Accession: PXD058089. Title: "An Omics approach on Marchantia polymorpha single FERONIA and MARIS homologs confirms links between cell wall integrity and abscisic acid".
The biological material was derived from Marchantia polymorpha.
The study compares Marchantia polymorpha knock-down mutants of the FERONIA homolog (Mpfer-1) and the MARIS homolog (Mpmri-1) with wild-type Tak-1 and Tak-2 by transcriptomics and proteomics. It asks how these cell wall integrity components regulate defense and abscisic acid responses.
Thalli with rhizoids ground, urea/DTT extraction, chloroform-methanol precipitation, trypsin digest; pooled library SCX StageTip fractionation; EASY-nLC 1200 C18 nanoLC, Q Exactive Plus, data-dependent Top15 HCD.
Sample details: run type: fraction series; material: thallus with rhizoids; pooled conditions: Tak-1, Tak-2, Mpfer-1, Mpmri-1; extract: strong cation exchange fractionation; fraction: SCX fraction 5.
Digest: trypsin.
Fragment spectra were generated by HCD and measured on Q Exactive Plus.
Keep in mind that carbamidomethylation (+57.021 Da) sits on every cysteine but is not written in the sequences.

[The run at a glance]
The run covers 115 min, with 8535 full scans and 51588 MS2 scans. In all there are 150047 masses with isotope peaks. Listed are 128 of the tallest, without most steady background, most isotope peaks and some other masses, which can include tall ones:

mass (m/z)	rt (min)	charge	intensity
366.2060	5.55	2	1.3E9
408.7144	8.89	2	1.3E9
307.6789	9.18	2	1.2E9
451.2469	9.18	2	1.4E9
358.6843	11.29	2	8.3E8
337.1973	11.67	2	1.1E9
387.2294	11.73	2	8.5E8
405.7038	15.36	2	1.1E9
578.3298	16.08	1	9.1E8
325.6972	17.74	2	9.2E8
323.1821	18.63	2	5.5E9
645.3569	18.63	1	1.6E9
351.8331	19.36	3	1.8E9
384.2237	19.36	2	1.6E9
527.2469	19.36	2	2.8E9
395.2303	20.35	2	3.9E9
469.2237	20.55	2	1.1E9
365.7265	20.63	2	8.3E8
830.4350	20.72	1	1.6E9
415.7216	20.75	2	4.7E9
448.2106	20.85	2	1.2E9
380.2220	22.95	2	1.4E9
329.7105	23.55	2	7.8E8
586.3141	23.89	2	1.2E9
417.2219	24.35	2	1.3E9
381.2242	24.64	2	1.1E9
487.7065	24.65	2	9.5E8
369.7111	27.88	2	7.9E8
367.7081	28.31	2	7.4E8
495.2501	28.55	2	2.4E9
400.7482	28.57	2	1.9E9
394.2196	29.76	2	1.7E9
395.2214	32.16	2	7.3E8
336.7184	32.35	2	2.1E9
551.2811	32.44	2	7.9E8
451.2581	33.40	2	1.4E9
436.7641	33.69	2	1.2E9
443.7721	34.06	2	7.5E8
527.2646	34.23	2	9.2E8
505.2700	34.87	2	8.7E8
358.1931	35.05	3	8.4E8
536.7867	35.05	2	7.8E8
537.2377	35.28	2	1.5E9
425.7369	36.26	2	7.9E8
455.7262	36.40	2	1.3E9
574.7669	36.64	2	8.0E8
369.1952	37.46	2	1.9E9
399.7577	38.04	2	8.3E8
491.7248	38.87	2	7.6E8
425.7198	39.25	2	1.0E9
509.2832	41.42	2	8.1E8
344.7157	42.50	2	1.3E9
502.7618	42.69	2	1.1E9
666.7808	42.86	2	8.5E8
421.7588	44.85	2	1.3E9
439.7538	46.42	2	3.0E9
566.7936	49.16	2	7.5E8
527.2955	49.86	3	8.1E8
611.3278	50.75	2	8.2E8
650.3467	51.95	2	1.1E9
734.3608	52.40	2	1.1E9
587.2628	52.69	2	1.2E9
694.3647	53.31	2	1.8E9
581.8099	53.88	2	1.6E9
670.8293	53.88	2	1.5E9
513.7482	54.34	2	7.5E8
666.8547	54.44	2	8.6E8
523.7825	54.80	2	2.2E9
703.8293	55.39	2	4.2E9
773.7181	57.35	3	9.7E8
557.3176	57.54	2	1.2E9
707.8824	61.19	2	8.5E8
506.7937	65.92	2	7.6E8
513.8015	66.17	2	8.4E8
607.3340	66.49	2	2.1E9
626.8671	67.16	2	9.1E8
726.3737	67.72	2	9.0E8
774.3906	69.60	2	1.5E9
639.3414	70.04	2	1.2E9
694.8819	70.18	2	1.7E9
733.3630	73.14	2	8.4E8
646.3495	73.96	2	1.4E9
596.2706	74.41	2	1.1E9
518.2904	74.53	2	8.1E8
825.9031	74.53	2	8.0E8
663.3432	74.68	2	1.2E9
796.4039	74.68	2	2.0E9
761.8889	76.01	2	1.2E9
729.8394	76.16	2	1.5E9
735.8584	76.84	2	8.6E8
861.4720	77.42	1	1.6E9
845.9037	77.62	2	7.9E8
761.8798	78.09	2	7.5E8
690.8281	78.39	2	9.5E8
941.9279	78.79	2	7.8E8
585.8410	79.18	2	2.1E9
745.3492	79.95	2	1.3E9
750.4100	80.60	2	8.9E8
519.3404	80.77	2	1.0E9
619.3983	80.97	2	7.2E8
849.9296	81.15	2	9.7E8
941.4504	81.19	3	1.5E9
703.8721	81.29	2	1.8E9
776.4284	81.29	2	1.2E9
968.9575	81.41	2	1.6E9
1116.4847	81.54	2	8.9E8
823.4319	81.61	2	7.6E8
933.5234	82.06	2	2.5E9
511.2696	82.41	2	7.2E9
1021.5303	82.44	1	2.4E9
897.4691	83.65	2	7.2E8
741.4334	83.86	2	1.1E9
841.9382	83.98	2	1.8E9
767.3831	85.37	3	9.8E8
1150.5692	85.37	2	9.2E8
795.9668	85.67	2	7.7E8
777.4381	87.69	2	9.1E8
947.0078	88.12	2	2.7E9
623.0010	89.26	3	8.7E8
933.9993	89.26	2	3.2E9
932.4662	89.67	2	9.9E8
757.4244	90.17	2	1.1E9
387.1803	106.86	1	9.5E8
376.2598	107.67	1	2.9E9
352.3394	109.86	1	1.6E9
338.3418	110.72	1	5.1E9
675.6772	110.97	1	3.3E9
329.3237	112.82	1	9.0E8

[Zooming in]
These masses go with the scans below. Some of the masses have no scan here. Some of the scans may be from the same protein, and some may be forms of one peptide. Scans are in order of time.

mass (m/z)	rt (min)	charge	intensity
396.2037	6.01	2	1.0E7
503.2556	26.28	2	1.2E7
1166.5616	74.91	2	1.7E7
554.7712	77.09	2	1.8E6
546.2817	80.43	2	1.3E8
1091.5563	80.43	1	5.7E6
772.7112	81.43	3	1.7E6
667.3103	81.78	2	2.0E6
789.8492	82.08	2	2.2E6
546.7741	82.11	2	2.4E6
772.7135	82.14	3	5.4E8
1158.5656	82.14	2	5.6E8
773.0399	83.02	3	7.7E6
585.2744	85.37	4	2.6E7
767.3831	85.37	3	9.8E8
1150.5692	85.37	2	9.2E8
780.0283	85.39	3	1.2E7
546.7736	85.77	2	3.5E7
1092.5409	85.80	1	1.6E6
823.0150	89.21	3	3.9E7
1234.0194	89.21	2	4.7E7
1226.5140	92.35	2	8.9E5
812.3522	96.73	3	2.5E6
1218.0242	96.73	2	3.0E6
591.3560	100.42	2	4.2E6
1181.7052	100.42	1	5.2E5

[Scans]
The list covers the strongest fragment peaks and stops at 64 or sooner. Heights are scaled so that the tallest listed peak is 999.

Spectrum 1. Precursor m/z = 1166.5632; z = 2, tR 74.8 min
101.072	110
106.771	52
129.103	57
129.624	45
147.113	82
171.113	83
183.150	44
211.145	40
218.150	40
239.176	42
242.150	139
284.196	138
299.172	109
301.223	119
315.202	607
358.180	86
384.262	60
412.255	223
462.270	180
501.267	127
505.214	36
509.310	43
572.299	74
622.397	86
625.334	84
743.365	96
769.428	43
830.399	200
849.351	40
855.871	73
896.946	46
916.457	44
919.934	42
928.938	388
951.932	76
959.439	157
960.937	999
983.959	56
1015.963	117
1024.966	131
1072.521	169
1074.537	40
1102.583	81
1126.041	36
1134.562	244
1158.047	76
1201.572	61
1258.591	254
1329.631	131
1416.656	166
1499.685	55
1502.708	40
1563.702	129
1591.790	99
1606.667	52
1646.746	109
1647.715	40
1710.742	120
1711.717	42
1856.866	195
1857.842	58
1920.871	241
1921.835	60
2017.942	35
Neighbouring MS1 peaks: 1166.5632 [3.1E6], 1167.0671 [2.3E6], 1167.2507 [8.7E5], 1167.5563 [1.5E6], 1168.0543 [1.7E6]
Proposed peptides:
1. LGIQPIM(+15.99)M(+15.99)SAGELESGNAGEPAK (high)
Ion assignments:
  101.072 Q immonium
  129.103 y1-H2O
  147.113 y1
  171.113 b2
  183.150 int PI-CO
  211.145 int PI
  218.150 y2
  242.150 int IQ
  284.196 b3
  299.172 int GIQ
  315.202 y3
  358.180 int PIM(+15.99)
  384.262 a4
  412.255 b4
  501.267 y5
  505.214 int PIM(+15.99)M(+15.99)
  509.310 b5
  572.299 y6
  622.397 b6
  743.365 y8
  769.428 b7
  830.399 y9
  855.871 y17 2+
  916.457 b8
  928.938 y19-CH4SO 2+
  951.932 y19-H2O 2+
  959.439 y10
  960.937 y19 2+
  1015.963 y20-H2O 2+
  1024.966 y20 2+
  1072.521 y11
  1074.537 b10
  1134.562 precursor-CH4SO 2+
  1158.047 precursor-NH3 2+
  1201.572 y12
  1258.591 y13
  1329.631 y14
  1416.656 y15
  1502.708 b14
  1563.702 y16
  1646.746 b16
  1710.742 y17
  1856.866 y19-CH4SO
  1920.871 y19
  2017.942 b20

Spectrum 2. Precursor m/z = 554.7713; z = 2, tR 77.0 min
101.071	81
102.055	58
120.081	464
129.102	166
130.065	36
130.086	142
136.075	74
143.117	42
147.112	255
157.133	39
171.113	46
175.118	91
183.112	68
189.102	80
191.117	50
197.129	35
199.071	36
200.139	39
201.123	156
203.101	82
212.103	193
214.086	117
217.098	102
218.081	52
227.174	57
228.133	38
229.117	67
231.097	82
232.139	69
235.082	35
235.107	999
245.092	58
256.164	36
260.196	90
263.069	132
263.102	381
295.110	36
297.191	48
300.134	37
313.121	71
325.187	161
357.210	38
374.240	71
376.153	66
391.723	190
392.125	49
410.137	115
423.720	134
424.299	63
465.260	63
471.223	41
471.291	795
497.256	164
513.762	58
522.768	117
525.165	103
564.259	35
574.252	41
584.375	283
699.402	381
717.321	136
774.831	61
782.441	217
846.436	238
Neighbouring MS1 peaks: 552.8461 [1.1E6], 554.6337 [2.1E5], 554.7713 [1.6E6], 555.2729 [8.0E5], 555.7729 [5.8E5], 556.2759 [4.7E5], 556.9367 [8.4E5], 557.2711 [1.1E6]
Proposed peptides:
1. N(+0.98)FM(+15.99)DLPNIK (high)
Ion assignments:
  120.081 F immonium
  129.102 y1-H2O
  130.086 y1-NH3
  147.112 y1
  200.139 int NI-CO
  201.123 int DL-CO
  212.103 int PN
  228.133 int NI
  229.117 int DL
  235.107 a2
  245.092 b2-H2O
  260.196 y2
  263.069 int M(+15.99)D
  263.102 b2
  295.110 int FM(+15.99)
  325.187 int LPN
  357.210 y3-NH3
  374.240 y3
  376.153 int M(+15.99)DL
  391.723 y7-CH4SO 2+
  392.125 b3-H2O
  410.137 b3
  423.720 y7 2+
  465.260 y8-CH4SO 2+
  471.291 y4
  497.256 y8 2+
  522.768 precursor-CH4SO 2+
  525.165 b4
  574.252 b5-CH4SO
  584.375 y5
  699.402 y6
  782.441 y7-CH4SO
  846.436 y7

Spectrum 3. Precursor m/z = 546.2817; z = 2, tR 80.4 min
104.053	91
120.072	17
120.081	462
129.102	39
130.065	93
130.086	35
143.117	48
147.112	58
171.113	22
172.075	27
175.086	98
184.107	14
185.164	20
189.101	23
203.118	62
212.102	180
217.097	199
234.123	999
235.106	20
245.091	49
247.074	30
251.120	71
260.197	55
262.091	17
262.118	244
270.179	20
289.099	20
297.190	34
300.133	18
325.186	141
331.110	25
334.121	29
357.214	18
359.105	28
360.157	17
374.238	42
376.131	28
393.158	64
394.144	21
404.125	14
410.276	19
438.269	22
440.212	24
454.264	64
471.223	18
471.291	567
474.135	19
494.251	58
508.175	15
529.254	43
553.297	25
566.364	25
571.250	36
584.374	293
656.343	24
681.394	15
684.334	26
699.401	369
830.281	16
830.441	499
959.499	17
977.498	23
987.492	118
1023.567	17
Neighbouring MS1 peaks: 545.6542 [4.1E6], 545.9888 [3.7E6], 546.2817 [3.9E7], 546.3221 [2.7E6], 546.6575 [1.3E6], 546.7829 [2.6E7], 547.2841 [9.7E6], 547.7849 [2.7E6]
Compared with scan 2, the neutral mass is about 16.98 Da lighter. The peaks in common include that scan's y1, y2, y3, y4, y5 and y6. Shifted by that mass: scan 2's b3 to 393.158.
Proposed peptides:
1. NFMDLPNIK (high)
Ion assignments:
  104.053 M immonium
  120.081 F immonium
  129.102 y1-H2O
  130.086 y1-NH3
  147.112 y1
  184.107 int PN-CO
  212.102 int PN
  234.123 a2
  245.091 b2-NH3
  247.074 int MD
  260.197 y2
  262.118 b2
  325.186 int LPN
  357.214 y3-NH3
  360.157 int MDL
  374.238 y3
  376.131 b3-NH3
  393.158 b3
  394.144 int FMD
  438.269 int LPNI
  440.212 int DLPN
  454.264 y4-NH3
  471.291 y4
  584.374 y5
  681.394 y6-H2O
  699.401 y6
  830.441 y7
  959.499 y8-H2O

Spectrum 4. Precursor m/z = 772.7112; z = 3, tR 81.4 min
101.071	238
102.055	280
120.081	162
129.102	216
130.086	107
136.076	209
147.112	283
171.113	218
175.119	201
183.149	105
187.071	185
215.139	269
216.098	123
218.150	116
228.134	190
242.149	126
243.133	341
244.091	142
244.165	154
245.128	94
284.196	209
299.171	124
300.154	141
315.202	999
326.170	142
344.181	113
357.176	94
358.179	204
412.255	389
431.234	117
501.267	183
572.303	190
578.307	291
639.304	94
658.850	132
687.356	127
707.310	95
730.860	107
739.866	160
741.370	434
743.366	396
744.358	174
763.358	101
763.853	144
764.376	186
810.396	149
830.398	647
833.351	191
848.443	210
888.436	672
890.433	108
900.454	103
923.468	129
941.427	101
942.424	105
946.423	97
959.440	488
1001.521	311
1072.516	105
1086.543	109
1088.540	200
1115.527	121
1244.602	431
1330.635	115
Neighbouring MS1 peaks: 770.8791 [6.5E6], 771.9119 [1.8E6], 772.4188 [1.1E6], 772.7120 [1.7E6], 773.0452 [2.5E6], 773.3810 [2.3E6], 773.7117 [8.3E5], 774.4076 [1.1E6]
Relative to scan 1, this peptide measures about 16.00 Da lighter. Shared peaks include scan 1's y2, y3, y5, y6, y8, y9, y10 and y11.
Proposed peptides:
1. LGIQPIMM(+15.99)SAGELESGNAGEPAK (low)
2. LGIQPIM(+15.99)MSAGELESGNAGEPAK (low)
The doubt is over which residue is modified.
Ion assignments (top candidate):
  101.071 Q immonium
  102.055 E immonium
  129.102 y1-H2O
  130.086 y1-NH3
  147.112 y1
  171.113 b2
  216.098 int SAG
  218.150 y2
  284.196 b3
  299.171 int GIQ
  300.154 int GEL
  315.202 y3
  412.255 b4
  501.267 y5
  572.303 y6
  743.366 y8
  830.398 y9
  941.427 y10-H2O
  942.424 y10-H2O 13C
  959.440 y10
  1072.516 y11
  1244.602 b12

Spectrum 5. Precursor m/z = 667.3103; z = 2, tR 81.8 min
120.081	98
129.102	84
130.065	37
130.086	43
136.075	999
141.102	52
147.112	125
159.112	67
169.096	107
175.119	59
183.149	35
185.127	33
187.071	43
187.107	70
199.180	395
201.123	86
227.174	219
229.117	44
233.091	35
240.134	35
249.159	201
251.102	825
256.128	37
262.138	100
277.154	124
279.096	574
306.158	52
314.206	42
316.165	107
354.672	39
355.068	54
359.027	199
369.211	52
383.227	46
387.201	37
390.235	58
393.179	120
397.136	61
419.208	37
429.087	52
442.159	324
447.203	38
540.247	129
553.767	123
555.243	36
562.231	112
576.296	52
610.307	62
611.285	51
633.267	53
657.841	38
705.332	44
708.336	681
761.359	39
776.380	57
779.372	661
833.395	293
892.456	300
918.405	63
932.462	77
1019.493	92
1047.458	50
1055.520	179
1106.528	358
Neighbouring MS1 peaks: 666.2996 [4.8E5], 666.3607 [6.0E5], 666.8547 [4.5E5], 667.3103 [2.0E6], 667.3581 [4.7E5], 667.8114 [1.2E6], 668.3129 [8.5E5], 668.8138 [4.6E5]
Proposed peptides:
1. DYYIAPAFMDK (high)
Ion assignments:
  120.081 F immonium
  129.102 y1-H2O
  130.086 y1-NH3
  136.075 Y immonium
  141.102 int AP-CO
  147.112 y1
  169.096 int AP
  185.127 int IA
  240.134 int APA
  249.159 int YI-CO
  251.102 a2
  262.138 y2
  277.154 int YI
  279.096 b2
  316.165 int PAF
  354.672 y6 2+
  387.201 int APAF
  393.179 y3
  442.159 b3
  447.203 int PAFM
  540.247 y4
  555.243 b4
  562.231 int PAFMD
  611.285 y5
  708.336 y6
  761.359 y7-H2O
  779.372 y7
  892.456 y8
  1055.520 y9

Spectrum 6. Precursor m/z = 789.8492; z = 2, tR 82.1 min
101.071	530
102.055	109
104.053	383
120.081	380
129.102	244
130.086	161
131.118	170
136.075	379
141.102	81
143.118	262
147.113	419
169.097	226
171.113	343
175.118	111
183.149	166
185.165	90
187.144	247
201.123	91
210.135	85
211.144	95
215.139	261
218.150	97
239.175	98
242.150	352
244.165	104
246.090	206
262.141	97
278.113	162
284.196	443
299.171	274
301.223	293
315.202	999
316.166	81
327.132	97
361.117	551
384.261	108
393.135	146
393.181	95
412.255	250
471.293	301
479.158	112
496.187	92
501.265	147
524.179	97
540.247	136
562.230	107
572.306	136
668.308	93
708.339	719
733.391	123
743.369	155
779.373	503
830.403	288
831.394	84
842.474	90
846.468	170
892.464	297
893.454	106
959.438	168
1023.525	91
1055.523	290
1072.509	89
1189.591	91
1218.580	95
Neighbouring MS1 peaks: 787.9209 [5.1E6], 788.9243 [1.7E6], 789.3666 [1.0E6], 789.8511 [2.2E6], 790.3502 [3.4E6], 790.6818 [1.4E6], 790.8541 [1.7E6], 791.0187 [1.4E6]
Compared with scan 5, this peptide measures about 245.08 Da heavier. Recurring here: that scan's y1, y2, y3, y4, y6, y7, y8 and y9. Shifted by that mass: that scan's b2 to 524.179 (b4 here).
Proposed peptides:
1. MNDYYIAPAFMDK (high)
Ion assignments:
  104.053 M immonium
  120.081 F immonium
  129.102 y1-H2O
  130.086 y1-NH3
  136.075 Y immonium
  147.113 y1
  246.090 b2
  262.141 y2
  316.166 int PAF
  361.117 b3
  393.181 y3
  496.187 a4
  524.179 b4
  540.247 y4
  562.230 int PAFMD
  708.339 y6
  779.373 y7
  892.464 y8
  1055.523 y9
  1218.580 y10

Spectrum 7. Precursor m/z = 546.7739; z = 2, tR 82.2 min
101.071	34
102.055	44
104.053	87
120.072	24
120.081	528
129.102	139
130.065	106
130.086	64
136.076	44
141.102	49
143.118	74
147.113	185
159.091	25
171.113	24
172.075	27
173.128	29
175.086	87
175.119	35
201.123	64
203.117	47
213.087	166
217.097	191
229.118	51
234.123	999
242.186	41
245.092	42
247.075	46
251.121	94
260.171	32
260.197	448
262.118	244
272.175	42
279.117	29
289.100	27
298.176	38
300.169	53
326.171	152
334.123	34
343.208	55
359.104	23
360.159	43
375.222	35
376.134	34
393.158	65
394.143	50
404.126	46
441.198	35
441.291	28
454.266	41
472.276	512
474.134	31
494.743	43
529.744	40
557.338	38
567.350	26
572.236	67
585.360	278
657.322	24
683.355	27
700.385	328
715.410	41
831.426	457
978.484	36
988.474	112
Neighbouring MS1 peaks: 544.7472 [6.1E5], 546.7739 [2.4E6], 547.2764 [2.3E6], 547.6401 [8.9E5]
Relative to scan 3, the neutral mass is about 0.98 Da heavier. Shared peaks include that scan's b2, b3, y1 and y2. Shifted by that mass: scan 3's y3 to 375.222, y4 to 472.276, y5 to 585.360, y6 to 700.385, y7 to 831.426.
Proposed peptides:
1. NFMDLPN(+0.98)IK (high)
Ion assignments:
  104.053 M immonium
  120.081 F immonium
  129.102 y1-H2O
  130.086 y1-NH3
  147.113 y1
  201.123 int DL-CO
  213.087 int PN(+0.98)
  229.118 int DL
  234.123 a2
  242.186 y2-H2O
  245.092 b2-NH3
  247.075 int MD
  251.121 int FM-CO
  260.197 y2
  262.118 b2
  279.117 int FM
  326.171 int DLP
  360.159 int MDL
  375.222 y3
  376.134 b3-NH3
  393.158 b3
  394.143 int FMD
  441.198 int DLPN(+0.98)
  454.266 y4-H2O
  472.276 y4
  585.360 y5
  683.355 y6-NH3
  700.385 y6
  831.426 y7

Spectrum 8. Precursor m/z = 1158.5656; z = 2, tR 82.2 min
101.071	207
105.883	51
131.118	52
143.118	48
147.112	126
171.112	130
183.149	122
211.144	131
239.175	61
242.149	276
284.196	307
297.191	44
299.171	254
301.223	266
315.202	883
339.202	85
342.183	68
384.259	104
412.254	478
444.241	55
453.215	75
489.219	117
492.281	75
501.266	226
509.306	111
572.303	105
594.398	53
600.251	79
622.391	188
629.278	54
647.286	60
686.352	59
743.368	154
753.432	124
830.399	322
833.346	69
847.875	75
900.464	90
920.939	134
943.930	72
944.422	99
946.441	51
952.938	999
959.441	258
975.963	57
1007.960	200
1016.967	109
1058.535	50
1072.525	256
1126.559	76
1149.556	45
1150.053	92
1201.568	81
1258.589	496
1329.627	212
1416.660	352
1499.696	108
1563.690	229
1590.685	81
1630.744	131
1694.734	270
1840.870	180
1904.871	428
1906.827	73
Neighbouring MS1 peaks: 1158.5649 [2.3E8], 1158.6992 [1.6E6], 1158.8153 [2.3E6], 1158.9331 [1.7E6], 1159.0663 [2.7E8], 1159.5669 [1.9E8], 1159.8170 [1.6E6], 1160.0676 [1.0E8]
Relative to scan 1, this peptide measures about 16.00 Da lighter. The peaks in common include scan 1's y9, y10, y11, y12, y13, y14, y15 and y16. Moved by the same mass, divided by the ion's charge: scan 1's b7 to 753.432, b8 to 900.464, b10 to 1058.535, y17 to 1694.734, y17 2+ to 847.875.
Proposed peptides:
1. LGIQPIMM(+15.99)SAGELESGNAGEPAK (high)
Ion assignments:
  101.071 Q immonium
  143.118 a2
  147.112 y1
  171.112 b2
  183.149 int PI-CO
  211.144 int PI
  242.149 int IQ
  284.196 b3
  297.191 y3-H2O
  299.171 int GIQ
  315.202 y3
  339.202 int IQP
  342.183 int PIM
  384.259 a4
  412.254 b4
  444.241 y4
  489.219 int PIMM(+15.99)
  492.281 b5-NH3
  501.266 y5
  509.306 b5
  572.303 y6
  594.398 a6
  622.391 b6
  647.286 int PIMM(+15.99)SA
  686.352 y7
  743.368 y8
  753.432 b7
  830.399 y9
  847.875 y17 2+
  900.464 b8
  920.939 y19-CH4SO 2+
  943.930 y19-H2O 2+
  944.422 y19-NH3 2+
  952.938 y19 2+
  959.441 y10
  1007.960 y20-H2O 2+
  1016.967 y20 2+
  1058.535 b10
  1072.525 y11
  1126.559 precursor-CH4SO 2+
  1149.556 precursor-H2O 2+
  1150.053 precursor-NH3 2+
  1201.568 y12
  1258.589 y13
  1329.627 y14
  1416.660 y15
  1499.696 y16-CH4SO
  1563.690 y16
  1630.744 y17-CH4SO
  1694.734 y17
  1840.870 y19-CH4SO
  1904.871 y19

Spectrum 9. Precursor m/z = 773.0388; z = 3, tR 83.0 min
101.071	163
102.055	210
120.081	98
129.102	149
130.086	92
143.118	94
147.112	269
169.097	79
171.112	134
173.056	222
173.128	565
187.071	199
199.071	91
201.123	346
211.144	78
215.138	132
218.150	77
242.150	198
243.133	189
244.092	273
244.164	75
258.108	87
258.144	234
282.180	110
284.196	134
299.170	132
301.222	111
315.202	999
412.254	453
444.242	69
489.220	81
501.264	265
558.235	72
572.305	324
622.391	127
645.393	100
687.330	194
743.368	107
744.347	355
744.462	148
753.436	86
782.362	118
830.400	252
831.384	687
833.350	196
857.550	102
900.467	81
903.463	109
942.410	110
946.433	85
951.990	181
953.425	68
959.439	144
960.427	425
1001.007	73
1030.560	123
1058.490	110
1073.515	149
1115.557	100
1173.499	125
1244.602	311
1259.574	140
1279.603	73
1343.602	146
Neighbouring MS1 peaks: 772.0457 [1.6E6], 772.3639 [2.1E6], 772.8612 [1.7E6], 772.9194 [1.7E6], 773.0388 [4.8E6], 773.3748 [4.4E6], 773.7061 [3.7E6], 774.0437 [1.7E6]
Relative to scan 8, this peptide measures about 0.98 Da heavier. The peaks in common include scan 8's b6, b7, b8, y1, y3, y4, y5 and y6. Shifted by that mass: that scan's y7 to 687.330, y8 to 744.347, y9 to 831.384, y10 to 960.427, y11 to 1073.515.
Proposed peptides:
1. LGIQPIMM(+15.99)SAGELESGN(+0.98)AGEPAK (fairly high)
2. LGIQPIM(+15.99)MSAGELESGN(+0.98)AGEPAK (very low)
The doubt is over which residue is modified.
Ion assignments (top candidate):
  101.071 Q immonium
  102.055 E immonium
  129.102 y1-H2O
  130.086 y1-NH3
  143.118 a2
  147.112 y1
  169.097 int PA
  171.112 b2
  173.056 int GN(+0.98)
  187.071 int GE
  201.123 y2-NH3
  211.144 int PI
  215.138 int EL-CO
  218.150 y2
  242.150 int IQ
  243.133 int EL
  244.092 int GN(+0.98)A
  258.108 int AGE
  284.196 b3
  299.170 int GIQ
  315.202 y3
  412.254 b4
  444.242 y4
  489.220 int PIMM(+15.99)
  501.264 y5
  572.305 y6
  622.391 b6
  687.330 y7
  744.347 y8
  753.436 b7
  831.384 y9
  900.467 b8
  942.410 y10-H2O
  953.425 y19 2+
  960.427 y10
  1073.515 y11
  1115.557 b11
  1244.602 b12
  1259.574 y13

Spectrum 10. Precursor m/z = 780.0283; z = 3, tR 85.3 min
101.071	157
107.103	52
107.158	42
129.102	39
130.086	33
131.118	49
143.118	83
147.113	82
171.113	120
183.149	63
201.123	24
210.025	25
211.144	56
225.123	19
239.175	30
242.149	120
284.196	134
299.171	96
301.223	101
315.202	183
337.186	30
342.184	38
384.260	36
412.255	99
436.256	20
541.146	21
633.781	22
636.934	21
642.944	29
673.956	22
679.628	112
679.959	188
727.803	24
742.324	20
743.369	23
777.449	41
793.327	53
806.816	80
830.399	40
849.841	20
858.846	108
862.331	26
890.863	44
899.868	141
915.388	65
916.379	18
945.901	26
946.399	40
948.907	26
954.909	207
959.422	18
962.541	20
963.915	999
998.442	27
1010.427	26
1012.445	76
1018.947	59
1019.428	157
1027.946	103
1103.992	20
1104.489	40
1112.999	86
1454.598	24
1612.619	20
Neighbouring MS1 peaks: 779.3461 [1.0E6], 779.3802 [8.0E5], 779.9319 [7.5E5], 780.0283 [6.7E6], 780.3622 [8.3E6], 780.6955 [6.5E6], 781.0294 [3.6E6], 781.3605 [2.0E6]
Relative to scan 1, this peptide measures about 5.95 Da heavier. The peaks in common include that scan's b2, b3, b4, y1, y3, y8 and y9. Moved by the same mass, divided by the ion's charge: scan 1's y17 2+ to 858.846, y19 2+ to 963.915, y20 2+ to 1027.946.
Proposed peptides:
1. LGIQPIMMSAGELESGNAGEPAK with a calcium ion in place of two protons (+37.947 Da); the site is not settled (fairly high)
Ion assignments:
  101.071 Q immonium
  129.102 y1-H2O
  130.086 y1-NH3
  143.118 a2
  147.113 y1
  171.113 b2
  183.149 int PI-CO
  201.123 y2-NH3
  211.144 int PI
  242.149 int IQ
  284.196 b3
  299.171 int GIQ
  315.202 y3
  342.184 int PIM
  384.260 a4
  412.255 b4
  727.803 y15 2+
  743.369 y8
  793.327 y16 2+
  830.399 y9
  849.841 y17-H2O 2+
  858.846 y17 2+
  915.388 y18 2+
  954.909 y19-H2O 2+
  963.915 y19 2+
  1018.947 y20-H2O 2+
  1019.428 y20-NH3 2+
  1027.946 y20 2+
  1103.992 y22-H2O 2+
  1104.489 y22-NH3 2+
  1112.999 y22 2+
  1454.598 y15

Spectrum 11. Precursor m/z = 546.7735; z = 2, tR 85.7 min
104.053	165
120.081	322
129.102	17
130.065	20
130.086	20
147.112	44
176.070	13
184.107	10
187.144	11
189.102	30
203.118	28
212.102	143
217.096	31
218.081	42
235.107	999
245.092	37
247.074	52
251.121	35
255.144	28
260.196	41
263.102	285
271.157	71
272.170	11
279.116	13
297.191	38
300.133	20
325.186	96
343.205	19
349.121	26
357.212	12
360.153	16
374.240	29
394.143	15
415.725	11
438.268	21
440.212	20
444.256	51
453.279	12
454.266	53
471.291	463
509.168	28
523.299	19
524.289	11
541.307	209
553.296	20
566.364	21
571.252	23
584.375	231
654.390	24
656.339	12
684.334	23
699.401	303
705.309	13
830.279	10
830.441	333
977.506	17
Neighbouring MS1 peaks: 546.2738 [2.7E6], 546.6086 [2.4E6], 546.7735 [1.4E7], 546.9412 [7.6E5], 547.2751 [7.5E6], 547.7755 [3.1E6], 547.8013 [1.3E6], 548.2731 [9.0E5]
Against scan 3, the neutral mass is about 0.98 Da heavier. Shared peaks include scan 3's y1, y2, y3, y4, y5, y6 and y7. Moved by the same mass: that scan's b2 to 263.102, b3 to 394.143.
Proposed peptides:
1. N(+0.98)FMDLPNIK (high)
Ion assignments:
  104.053 M immonium
  120.081 F immonium
  129.102 y1-H2O
  130.086 y1-NH3
  147.112 y1
  184.107 int PN-CO
  212.102 int PN
  235.107 a2
  245.092 b2-H2O
  247.074 int MD
  251.121 int FM-CO
  260.196 y2
  263.102 b2
  279.116 int FM
  325.186 int LPN
  357.212 y3-NH3
  374.240 y3
  394.143 b3
  415.725 y7 2+
  438.268 int LPNI
  440.212 int DLPN
  453.279 y4-H2O
  454.266 y4-NH3
  471.291 y4
  509.168 b4
  584.375 y5
  699.401 y6
  830.441 y7
  977.506 y8

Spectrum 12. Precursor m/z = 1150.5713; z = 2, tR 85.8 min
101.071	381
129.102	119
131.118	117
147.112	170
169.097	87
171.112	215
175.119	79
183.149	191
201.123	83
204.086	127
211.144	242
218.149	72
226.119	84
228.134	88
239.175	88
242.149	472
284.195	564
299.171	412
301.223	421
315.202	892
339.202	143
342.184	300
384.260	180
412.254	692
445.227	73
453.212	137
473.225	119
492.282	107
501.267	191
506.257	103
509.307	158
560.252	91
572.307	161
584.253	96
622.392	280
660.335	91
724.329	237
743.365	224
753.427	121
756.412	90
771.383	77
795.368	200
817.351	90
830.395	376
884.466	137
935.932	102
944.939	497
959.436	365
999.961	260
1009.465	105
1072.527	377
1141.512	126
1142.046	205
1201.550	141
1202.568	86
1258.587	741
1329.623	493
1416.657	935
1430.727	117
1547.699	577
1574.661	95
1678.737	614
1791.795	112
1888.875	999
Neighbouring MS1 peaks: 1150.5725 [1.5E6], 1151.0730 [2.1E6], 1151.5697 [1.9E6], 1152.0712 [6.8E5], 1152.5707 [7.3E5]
Relative to scan 8, the neutral mass is about 15.99 Da lighter. Shared peaks include scan 8's y6, y8, y9, y10, y11, y13, y14 and y15. Shifted by that mass, divided by the ion's charge: that scan's b8 to 884.466, y16 to 1547.699, y17 to 1678.737, y19 to 1888.875, y19 2+ to 944.939.
Proposed peptides:
1. LGIQPIMMSAGELESGNAGEPAK (high)
Ion assignments:
  101.071 Q immonium
  129.102 y1-H2O
  147.112 y1
  169.097 int PA
  171.112 b2
  183.149 int PI-CO
  201.123 y2-NH3
  211.144 int PI
  218.149 y2
  226.119 int QP
  242.149 int IQ
  284.195 b3
  299.171 int GIQ
  315.202 y3
  339.202 int IQP
  342.184 int PIM
  384.260 a4
  412.254 b4
  473.225 int PIMM
  492.282 b5-NH3
  501.267 y5
  509.307 b5
  560.252 int PIMMS
  572.307 y6
  622.392 b6
  743.365 y8
  753.427 b7
  830.395 y9
  884.466 b8
  935.932 y19-H2O 2+
  944.939 y19 2+
  959.436 y10
  999.961 y20-H2O 2+
  1072.527 y11
  1142.046 precursor-NH3 2+
  1258.587 y13
  1329.623 y14
  1416.657 y15
  1547.699 y16
  1678.737 y17
  1888.875 y19

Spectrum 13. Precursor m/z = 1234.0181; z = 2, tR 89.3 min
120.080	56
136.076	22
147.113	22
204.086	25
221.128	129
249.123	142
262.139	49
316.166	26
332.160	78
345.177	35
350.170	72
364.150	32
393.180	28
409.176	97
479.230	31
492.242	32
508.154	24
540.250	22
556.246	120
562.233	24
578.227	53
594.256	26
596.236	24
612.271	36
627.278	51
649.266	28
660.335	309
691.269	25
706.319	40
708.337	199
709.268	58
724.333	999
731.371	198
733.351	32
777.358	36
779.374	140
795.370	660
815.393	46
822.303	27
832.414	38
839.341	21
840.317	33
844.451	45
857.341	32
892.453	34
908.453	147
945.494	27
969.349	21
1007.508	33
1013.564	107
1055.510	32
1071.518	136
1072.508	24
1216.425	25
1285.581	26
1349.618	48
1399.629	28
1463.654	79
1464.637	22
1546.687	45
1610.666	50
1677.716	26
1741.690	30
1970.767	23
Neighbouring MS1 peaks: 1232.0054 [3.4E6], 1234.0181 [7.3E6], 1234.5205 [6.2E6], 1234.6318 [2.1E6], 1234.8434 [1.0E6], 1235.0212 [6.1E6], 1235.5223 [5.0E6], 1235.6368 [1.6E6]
Proposed peptides:
1. TFTFDNMM(+15.99)NDYYIAPAFM(+15.99)DK (high)
Ion assignments:
  120.080 F immonium
  136.076 Y immonium
  147.113 y1
  221.128 a2
  249.123 b2
  262.139 y2
  316.166 int PAF
  332.160 b3-H2O
  345.177 y3-CH4SO
  350.170 b3
  364.150 int TFD
  409.176 y3
  479.230 b4-H2O
  492.242 y4-CH4SO
  508.154 int DNMM(+15.99)
  556.246 y4
  578.227 int PAFM(+15.99)D
  594.256 b5-H2O
  612.271 b5
  627.278 y5
  660.335 y6-CH4SO
  706.319 y6-H2O
  724.333 y6
  731.371 y7-CH4SO
  777.358 y7-H2O
  795.370 y7
  839.341 b7-H2O
  840.317 b7-NH3
  844.451 y8-CH4SO
  857.341 b7
  908.453 y8
  1071.518 y9
  1216.425 b10-NH3
  1349.618 y11
  1463.654 y12
  1546.687 y13-CH4SO
  1610.666 y13
  1970.767 y16

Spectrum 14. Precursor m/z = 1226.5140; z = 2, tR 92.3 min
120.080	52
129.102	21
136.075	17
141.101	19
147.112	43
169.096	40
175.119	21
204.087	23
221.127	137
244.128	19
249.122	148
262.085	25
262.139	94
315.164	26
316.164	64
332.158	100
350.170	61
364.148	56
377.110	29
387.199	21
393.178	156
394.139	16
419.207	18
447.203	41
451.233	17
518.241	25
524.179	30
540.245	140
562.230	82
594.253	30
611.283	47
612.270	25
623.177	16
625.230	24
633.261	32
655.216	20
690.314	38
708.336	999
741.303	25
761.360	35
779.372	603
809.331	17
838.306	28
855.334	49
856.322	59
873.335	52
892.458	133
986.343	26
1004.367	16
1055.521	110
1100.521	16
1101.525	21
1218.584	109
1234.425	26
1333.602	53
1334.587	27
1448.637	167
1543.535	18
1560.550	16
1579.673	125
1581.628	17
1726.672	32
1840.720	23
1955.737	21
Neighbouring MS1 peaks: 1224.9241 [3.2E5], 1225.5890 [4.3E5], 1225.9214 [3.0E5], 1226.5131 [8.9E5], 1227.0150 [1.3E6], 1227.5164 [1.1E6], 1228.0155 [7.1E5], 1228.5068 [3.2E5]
Relative to scan 13, this peptide measures about 15.01 Da lighter. Recurring here: that scan's b2, b3, b5, y1 and y2. Shifted by that mass: that scan's y12 to 1448.637.
Proposed peptides:
1. TFTFDNM(+15.99)MN(+0.98)DYYIAPAFMDK (high)
Ion assignments:
  120.080 F immonium
  129.102 y1-H2O
  136.075 Y immonium
  141.101 int AP-CO
  147.112 y1
  169.096 int AP
  221.127 a2
  244.128 y2-H2O
  249.122 b2
  262.085 int NM(+15.99)
  262.139 y2
  316.164 int PAF
  332.158 b3-H2O
  350.170 b3
  364.148 int TFD
  377.110 int DNM(+15.99)
  387.199 int APAF
  393.178 y3
  394.139 int FMD
  447.203 int PAFM
  524.179 int FDNM(+15.99)
  540.245 y4
  562.230 int PAFMD
  594.253 b5-H2O
  611.283 y5
  612.270 b5
  708.336 y6
  761.360 y7-H2O
  779.372 y7
  855.334 b7-H2O
  856.322 b7-NH3
  873.335 b7
  892.458 y8
  1055.521 y9
  1218.584 y10
  1234.425 b10
  1333.602 y11
  1448.637 y12
  1543.535 b12-NH3
  1560.550 b12
  1579.673 y13
  1726.672 b14-H2O

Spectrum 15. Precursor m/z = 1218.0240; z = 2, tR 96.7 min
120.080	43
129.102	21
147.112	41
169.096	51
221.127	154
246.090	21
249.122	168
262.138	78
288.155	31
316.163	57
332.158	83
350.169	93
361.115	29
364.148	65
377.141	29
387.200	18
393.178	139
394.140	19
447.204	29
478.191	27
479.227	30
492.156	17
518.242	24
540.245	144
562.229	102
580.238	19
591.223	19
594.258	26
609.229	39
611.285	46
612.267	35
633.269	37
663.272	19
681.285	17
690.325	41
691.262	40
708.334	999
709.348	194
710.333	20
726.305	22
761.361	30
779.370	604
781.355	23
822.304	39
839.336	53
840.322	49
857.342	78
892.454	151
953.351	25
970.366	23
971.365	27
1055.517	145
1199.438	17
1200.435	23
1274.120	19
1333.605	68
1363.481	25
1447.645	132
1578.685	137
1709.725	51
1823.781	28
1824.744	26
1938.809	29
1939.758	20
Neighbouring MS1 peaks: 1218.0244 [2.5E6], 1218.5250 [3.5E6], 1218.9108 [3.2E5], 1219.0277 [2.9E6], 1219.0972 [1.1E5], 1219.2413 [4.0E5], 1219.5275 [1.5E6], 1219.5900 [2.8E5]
Against scan 13, the neutral mass is about 31.99 Da lighter. The peaks in common include scan 13's b2, b3, b5, b7, y1 and y2. Shifted by that mass: that scan's y13 to 1578.685, y16 to 1938.809.
Proposed peptides:
1. TFTFDNMMNDYYIAPAFMDK (high)
Ion assignments:
  120.080 F immonium
  129.102 y1-H2O
  147.112 y1
  169.096 int AP
  221.127 a2
  246.090 int NM
  249.122 b2
  262.138 y2
  316.163 int PAF
  332.158 b3-H2O
  350.169 b3
  361.115 int DNM
  364.148 int TFD
  377.141 int FDN
  387.200 int APAF
  393.178 y3
  394.140 int FMD
  447.204 int PAFM
  478.191 int TFDN
  479.227 b4-H2O
  492.156 int DNMM
  540.245 y4
  562.229 int PAFMD
  594.258 b5-H2O
  611.285 y5
  612.267 b5
  690.325 y6-H2O
  708.334 y6
  726.305 b6
  761.361 y7-H2O
  779.370 y7
  839.336 b7-H2O
  840.322 b7-NH3
  857.342 b7
  892.454 y8
  970.366 b8-H2O
  971.365 b8-NH3
  1055.517 y9
  1199.438 b10-H2O
  1200.435 b10-NH3
  1333.605 y11
  1363.481 b11-NH3
  1447.645 y12
  1578.685 y13
  1709.725 y14
  1823.781 y15
  1824.744 b15
  1938.809 y16

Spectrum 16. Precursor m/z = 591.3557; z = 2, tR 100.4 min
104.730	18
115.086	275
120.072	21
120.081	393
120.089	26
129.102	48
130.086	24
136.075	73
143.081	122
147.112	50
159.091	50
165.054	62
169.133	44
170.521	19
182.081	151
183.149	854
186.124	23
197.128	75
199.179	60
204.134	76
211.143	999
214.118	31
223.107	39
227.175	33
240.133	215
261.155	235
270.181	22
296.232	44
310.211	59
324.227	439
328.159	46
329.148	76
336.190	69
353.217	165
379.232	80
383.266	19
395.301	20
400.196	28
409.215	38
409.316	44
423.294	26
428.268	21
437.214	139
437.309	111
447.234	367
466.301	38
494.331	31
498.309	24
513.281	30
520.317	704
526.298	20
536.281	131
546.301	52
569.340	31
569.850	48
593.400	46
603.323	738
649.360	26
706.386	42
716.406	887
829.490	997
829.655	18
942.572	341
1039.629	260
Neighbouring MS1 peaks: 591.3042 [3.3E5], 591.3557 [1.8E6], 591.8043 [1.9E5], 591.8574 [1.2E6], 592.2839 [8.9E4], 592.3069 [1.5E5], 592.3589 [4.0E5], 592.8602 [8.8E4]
Proposed peptides:
1. (+43.01)-VPLILGVWGGK (fairly high)
Ion assignments:
  115.086 a1
  129.102 y1-H2O
  130.086 y1-NH3
  143.081 b1
  147.112 y1
  159.091 W immonium
  183.149 int PL-CO
  186.124 y2-H2O
  199.179 int LI-CO
  204.134 y2
  211.143 int PL
  227.175 int LI
  240.133 b2
  261.155 y3
  270.181 int LGV
  324.227 int PLI
  353.217 b3
  383.266 int ILGV
  400.196 int GVWG
  437.309 int PLIL
  447.234 y4
  466.301 b4
  494.331 int PLILG
  520.317 y10 2+
  546.301 y5
  593.400 int PLILGV
  603.323 y6
  716.406 y7
  829.490 y8
  942.572 y9
  1039.629 y10

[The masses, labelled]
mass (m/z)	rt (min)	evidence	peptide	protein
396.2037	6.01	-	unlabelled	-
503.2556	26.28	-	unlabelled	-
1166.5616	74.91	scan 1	LGIQPIM(+15.99)M(+15.99)SAGELESGNAGEPAK	Ribulose bisphosphate carboxylase/oxygenase activase, chloroplastic (A0A176WIP6)
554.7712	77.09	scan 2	N(+0.98)FM(+15.99)DLPNIK	Ribulose bisphosphate carboxylase/oxygenase activase, chloroplastic (A0A176WIP6)
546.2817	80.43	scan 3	NFMDLPNIK	Ribulose bisphosphate carboxylase/oxygenase activase, chloroplastic (A0A176WIP6)
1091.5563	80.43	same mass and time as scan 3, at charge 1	NFMDLPNIK	Ribulose bisphosphate carboxylase/oxygenase activase, chloroplastic (A0A176WIP6)
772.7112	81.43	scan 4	LGIQPIMM(+15.99)SAGELESGNAGEPAK (site uncertain)	Ribulose bisphosphate carboxylase/oxygenase activase, chloroplastic (A0A176WIP6)
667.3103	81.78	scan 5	DYYIAPAFMDK	Ribulose bisphosphate carboxylase/oxygenase activase, chloroplastic (A0A176WIP6)
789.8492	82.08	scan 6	MNDYYIAPAFMDK	Ribulose bisphosphate carboxylase/oxygenase activase, chloroplastic (A0A176WIP6)
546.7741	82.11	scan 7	NFMDLPN(+0.98)IK	Ribulose bisphosphate carboxylase/oxygenase activase, chloroplastic (A0A176WIP6)
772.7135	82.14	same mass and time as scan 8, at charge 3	LGIQPIMM(+15.99)SAGELESGNAGEPAK	Ribulose bisphosphate carboxylase/oxygenase activase, chloroplastic (A0A176WIP6)
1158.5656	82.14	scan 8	LGIQPIMM(+15.99)SAGELESGNAGEPAK	Ribulose bisphosphate carboxylase/oxygenase activase, chloroplastic (A0A176WIP6)
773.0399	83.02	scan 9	LGIQPIMM(+15.99)SAGELESGN(+0.98)AGEPAK (site uncertain)	Ribulose bisphosphate carboxylase/oxygenase activase, chloroplastic (A0A176WIP6)
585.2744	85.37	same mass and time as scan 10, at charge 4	LGIQPIMMSAGELESGNAGEPAK plus a calcium ion in place of two protons (+37.947 Da), site not determined	Ribulose bisphosphate carboxylase/oxygenase activase, chloroplastic (A0A176WIP6)
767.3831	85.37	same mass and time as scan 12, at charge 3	LGIQPIMMSAGELESGNAGEPAK	Ribulose bisphosphate carboxylase/oxygenase activase, chloroplastic (A0A176WIP6)
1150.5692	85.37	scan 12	LGIQPIMMSAGELESGNAGEPAK	Ribulose bisphosphate carboxylase/oxygenase activase, chloroplastic (A0A176WIP6)
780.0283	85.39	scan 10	LGIQPIMMSAGELESGNAGEPAK + a calcium ion in place of two protons (+37.947 Da) (site open)	Ribulose bisphosphate carboxylase/oxygenase activase, chloroplastic (A0A176WIP6)
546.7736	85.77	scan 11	N(+0.98)FMDLPNIK	Ribulose bisphosphate carboxylase/oxygenase activase, chloroplastic (A0A176WIP6)
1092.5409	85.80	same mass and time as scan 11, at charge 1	N(+0.98)FMDLPNIK	Ribulose bisphosphate carboxylase/oxygenase activase, chloroplastic (A0A176WIP6)
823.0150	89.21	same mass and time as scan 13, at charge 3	TFTFDNMM(+15.99)NDYYIAPAFM(+15.99)DK	Ribulose bisphosphate carboxylase/oxygenase activase, chloroplastic (A0A176WIP6)
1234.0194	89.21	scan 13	TFTFDNMM(+15.99)NDYYIAPAFM(+15.99)DK	Ribulose bisphosphate carboxylase/oxygenase activase, chloroplastic (A0A176WIP6)
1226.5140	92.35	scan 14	TFTFDNM(+15.99)MN(+0.98)DYYIAPAFMDK	Ribulose bisphosphate carboxylase/oxygenase activase, chloroplastic (A0A176WIP6)
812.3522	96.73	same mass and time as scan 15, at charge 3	TFTFDNMMNDYYIAPAFMDK	Ribulose bisphosphate carboxylase/oxygenase activase, chloroplastic (A0A176WIP6)
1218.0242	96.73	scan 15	TFTFDNMMNDYYIAPAFMDK	Ribulose bisphosphate carboxylase/oxygenase activase, chloroplastic (A0A176WIP6)
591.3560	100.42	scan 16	(+43.01)-VPLILGVWGGK	Ribulose bisphosphate carboxylase/oxygenase activase, chloroplastic (A0A176WIP6)
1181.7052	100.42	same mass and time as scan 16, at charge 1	(+43.01)-VPLILGVWGGK	Ribulose bisphosphate carboxylase/oxygenase activase, chloroplastic (A0A176WIP6)

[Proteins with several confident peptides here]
- Scans 1, 2, 3, 4, 5, 6, 7, 8, 9, 10, 11, 12, 13, 14, 15 and 16: 6 peptides of Ribulose bisphosphate carboxylase/oxygenase activase, chloroplastic (AXG93_3242s1460, A0A176WIP6). These scans cover residues 121-140, 148-167 and 182-204 of its 479 residues.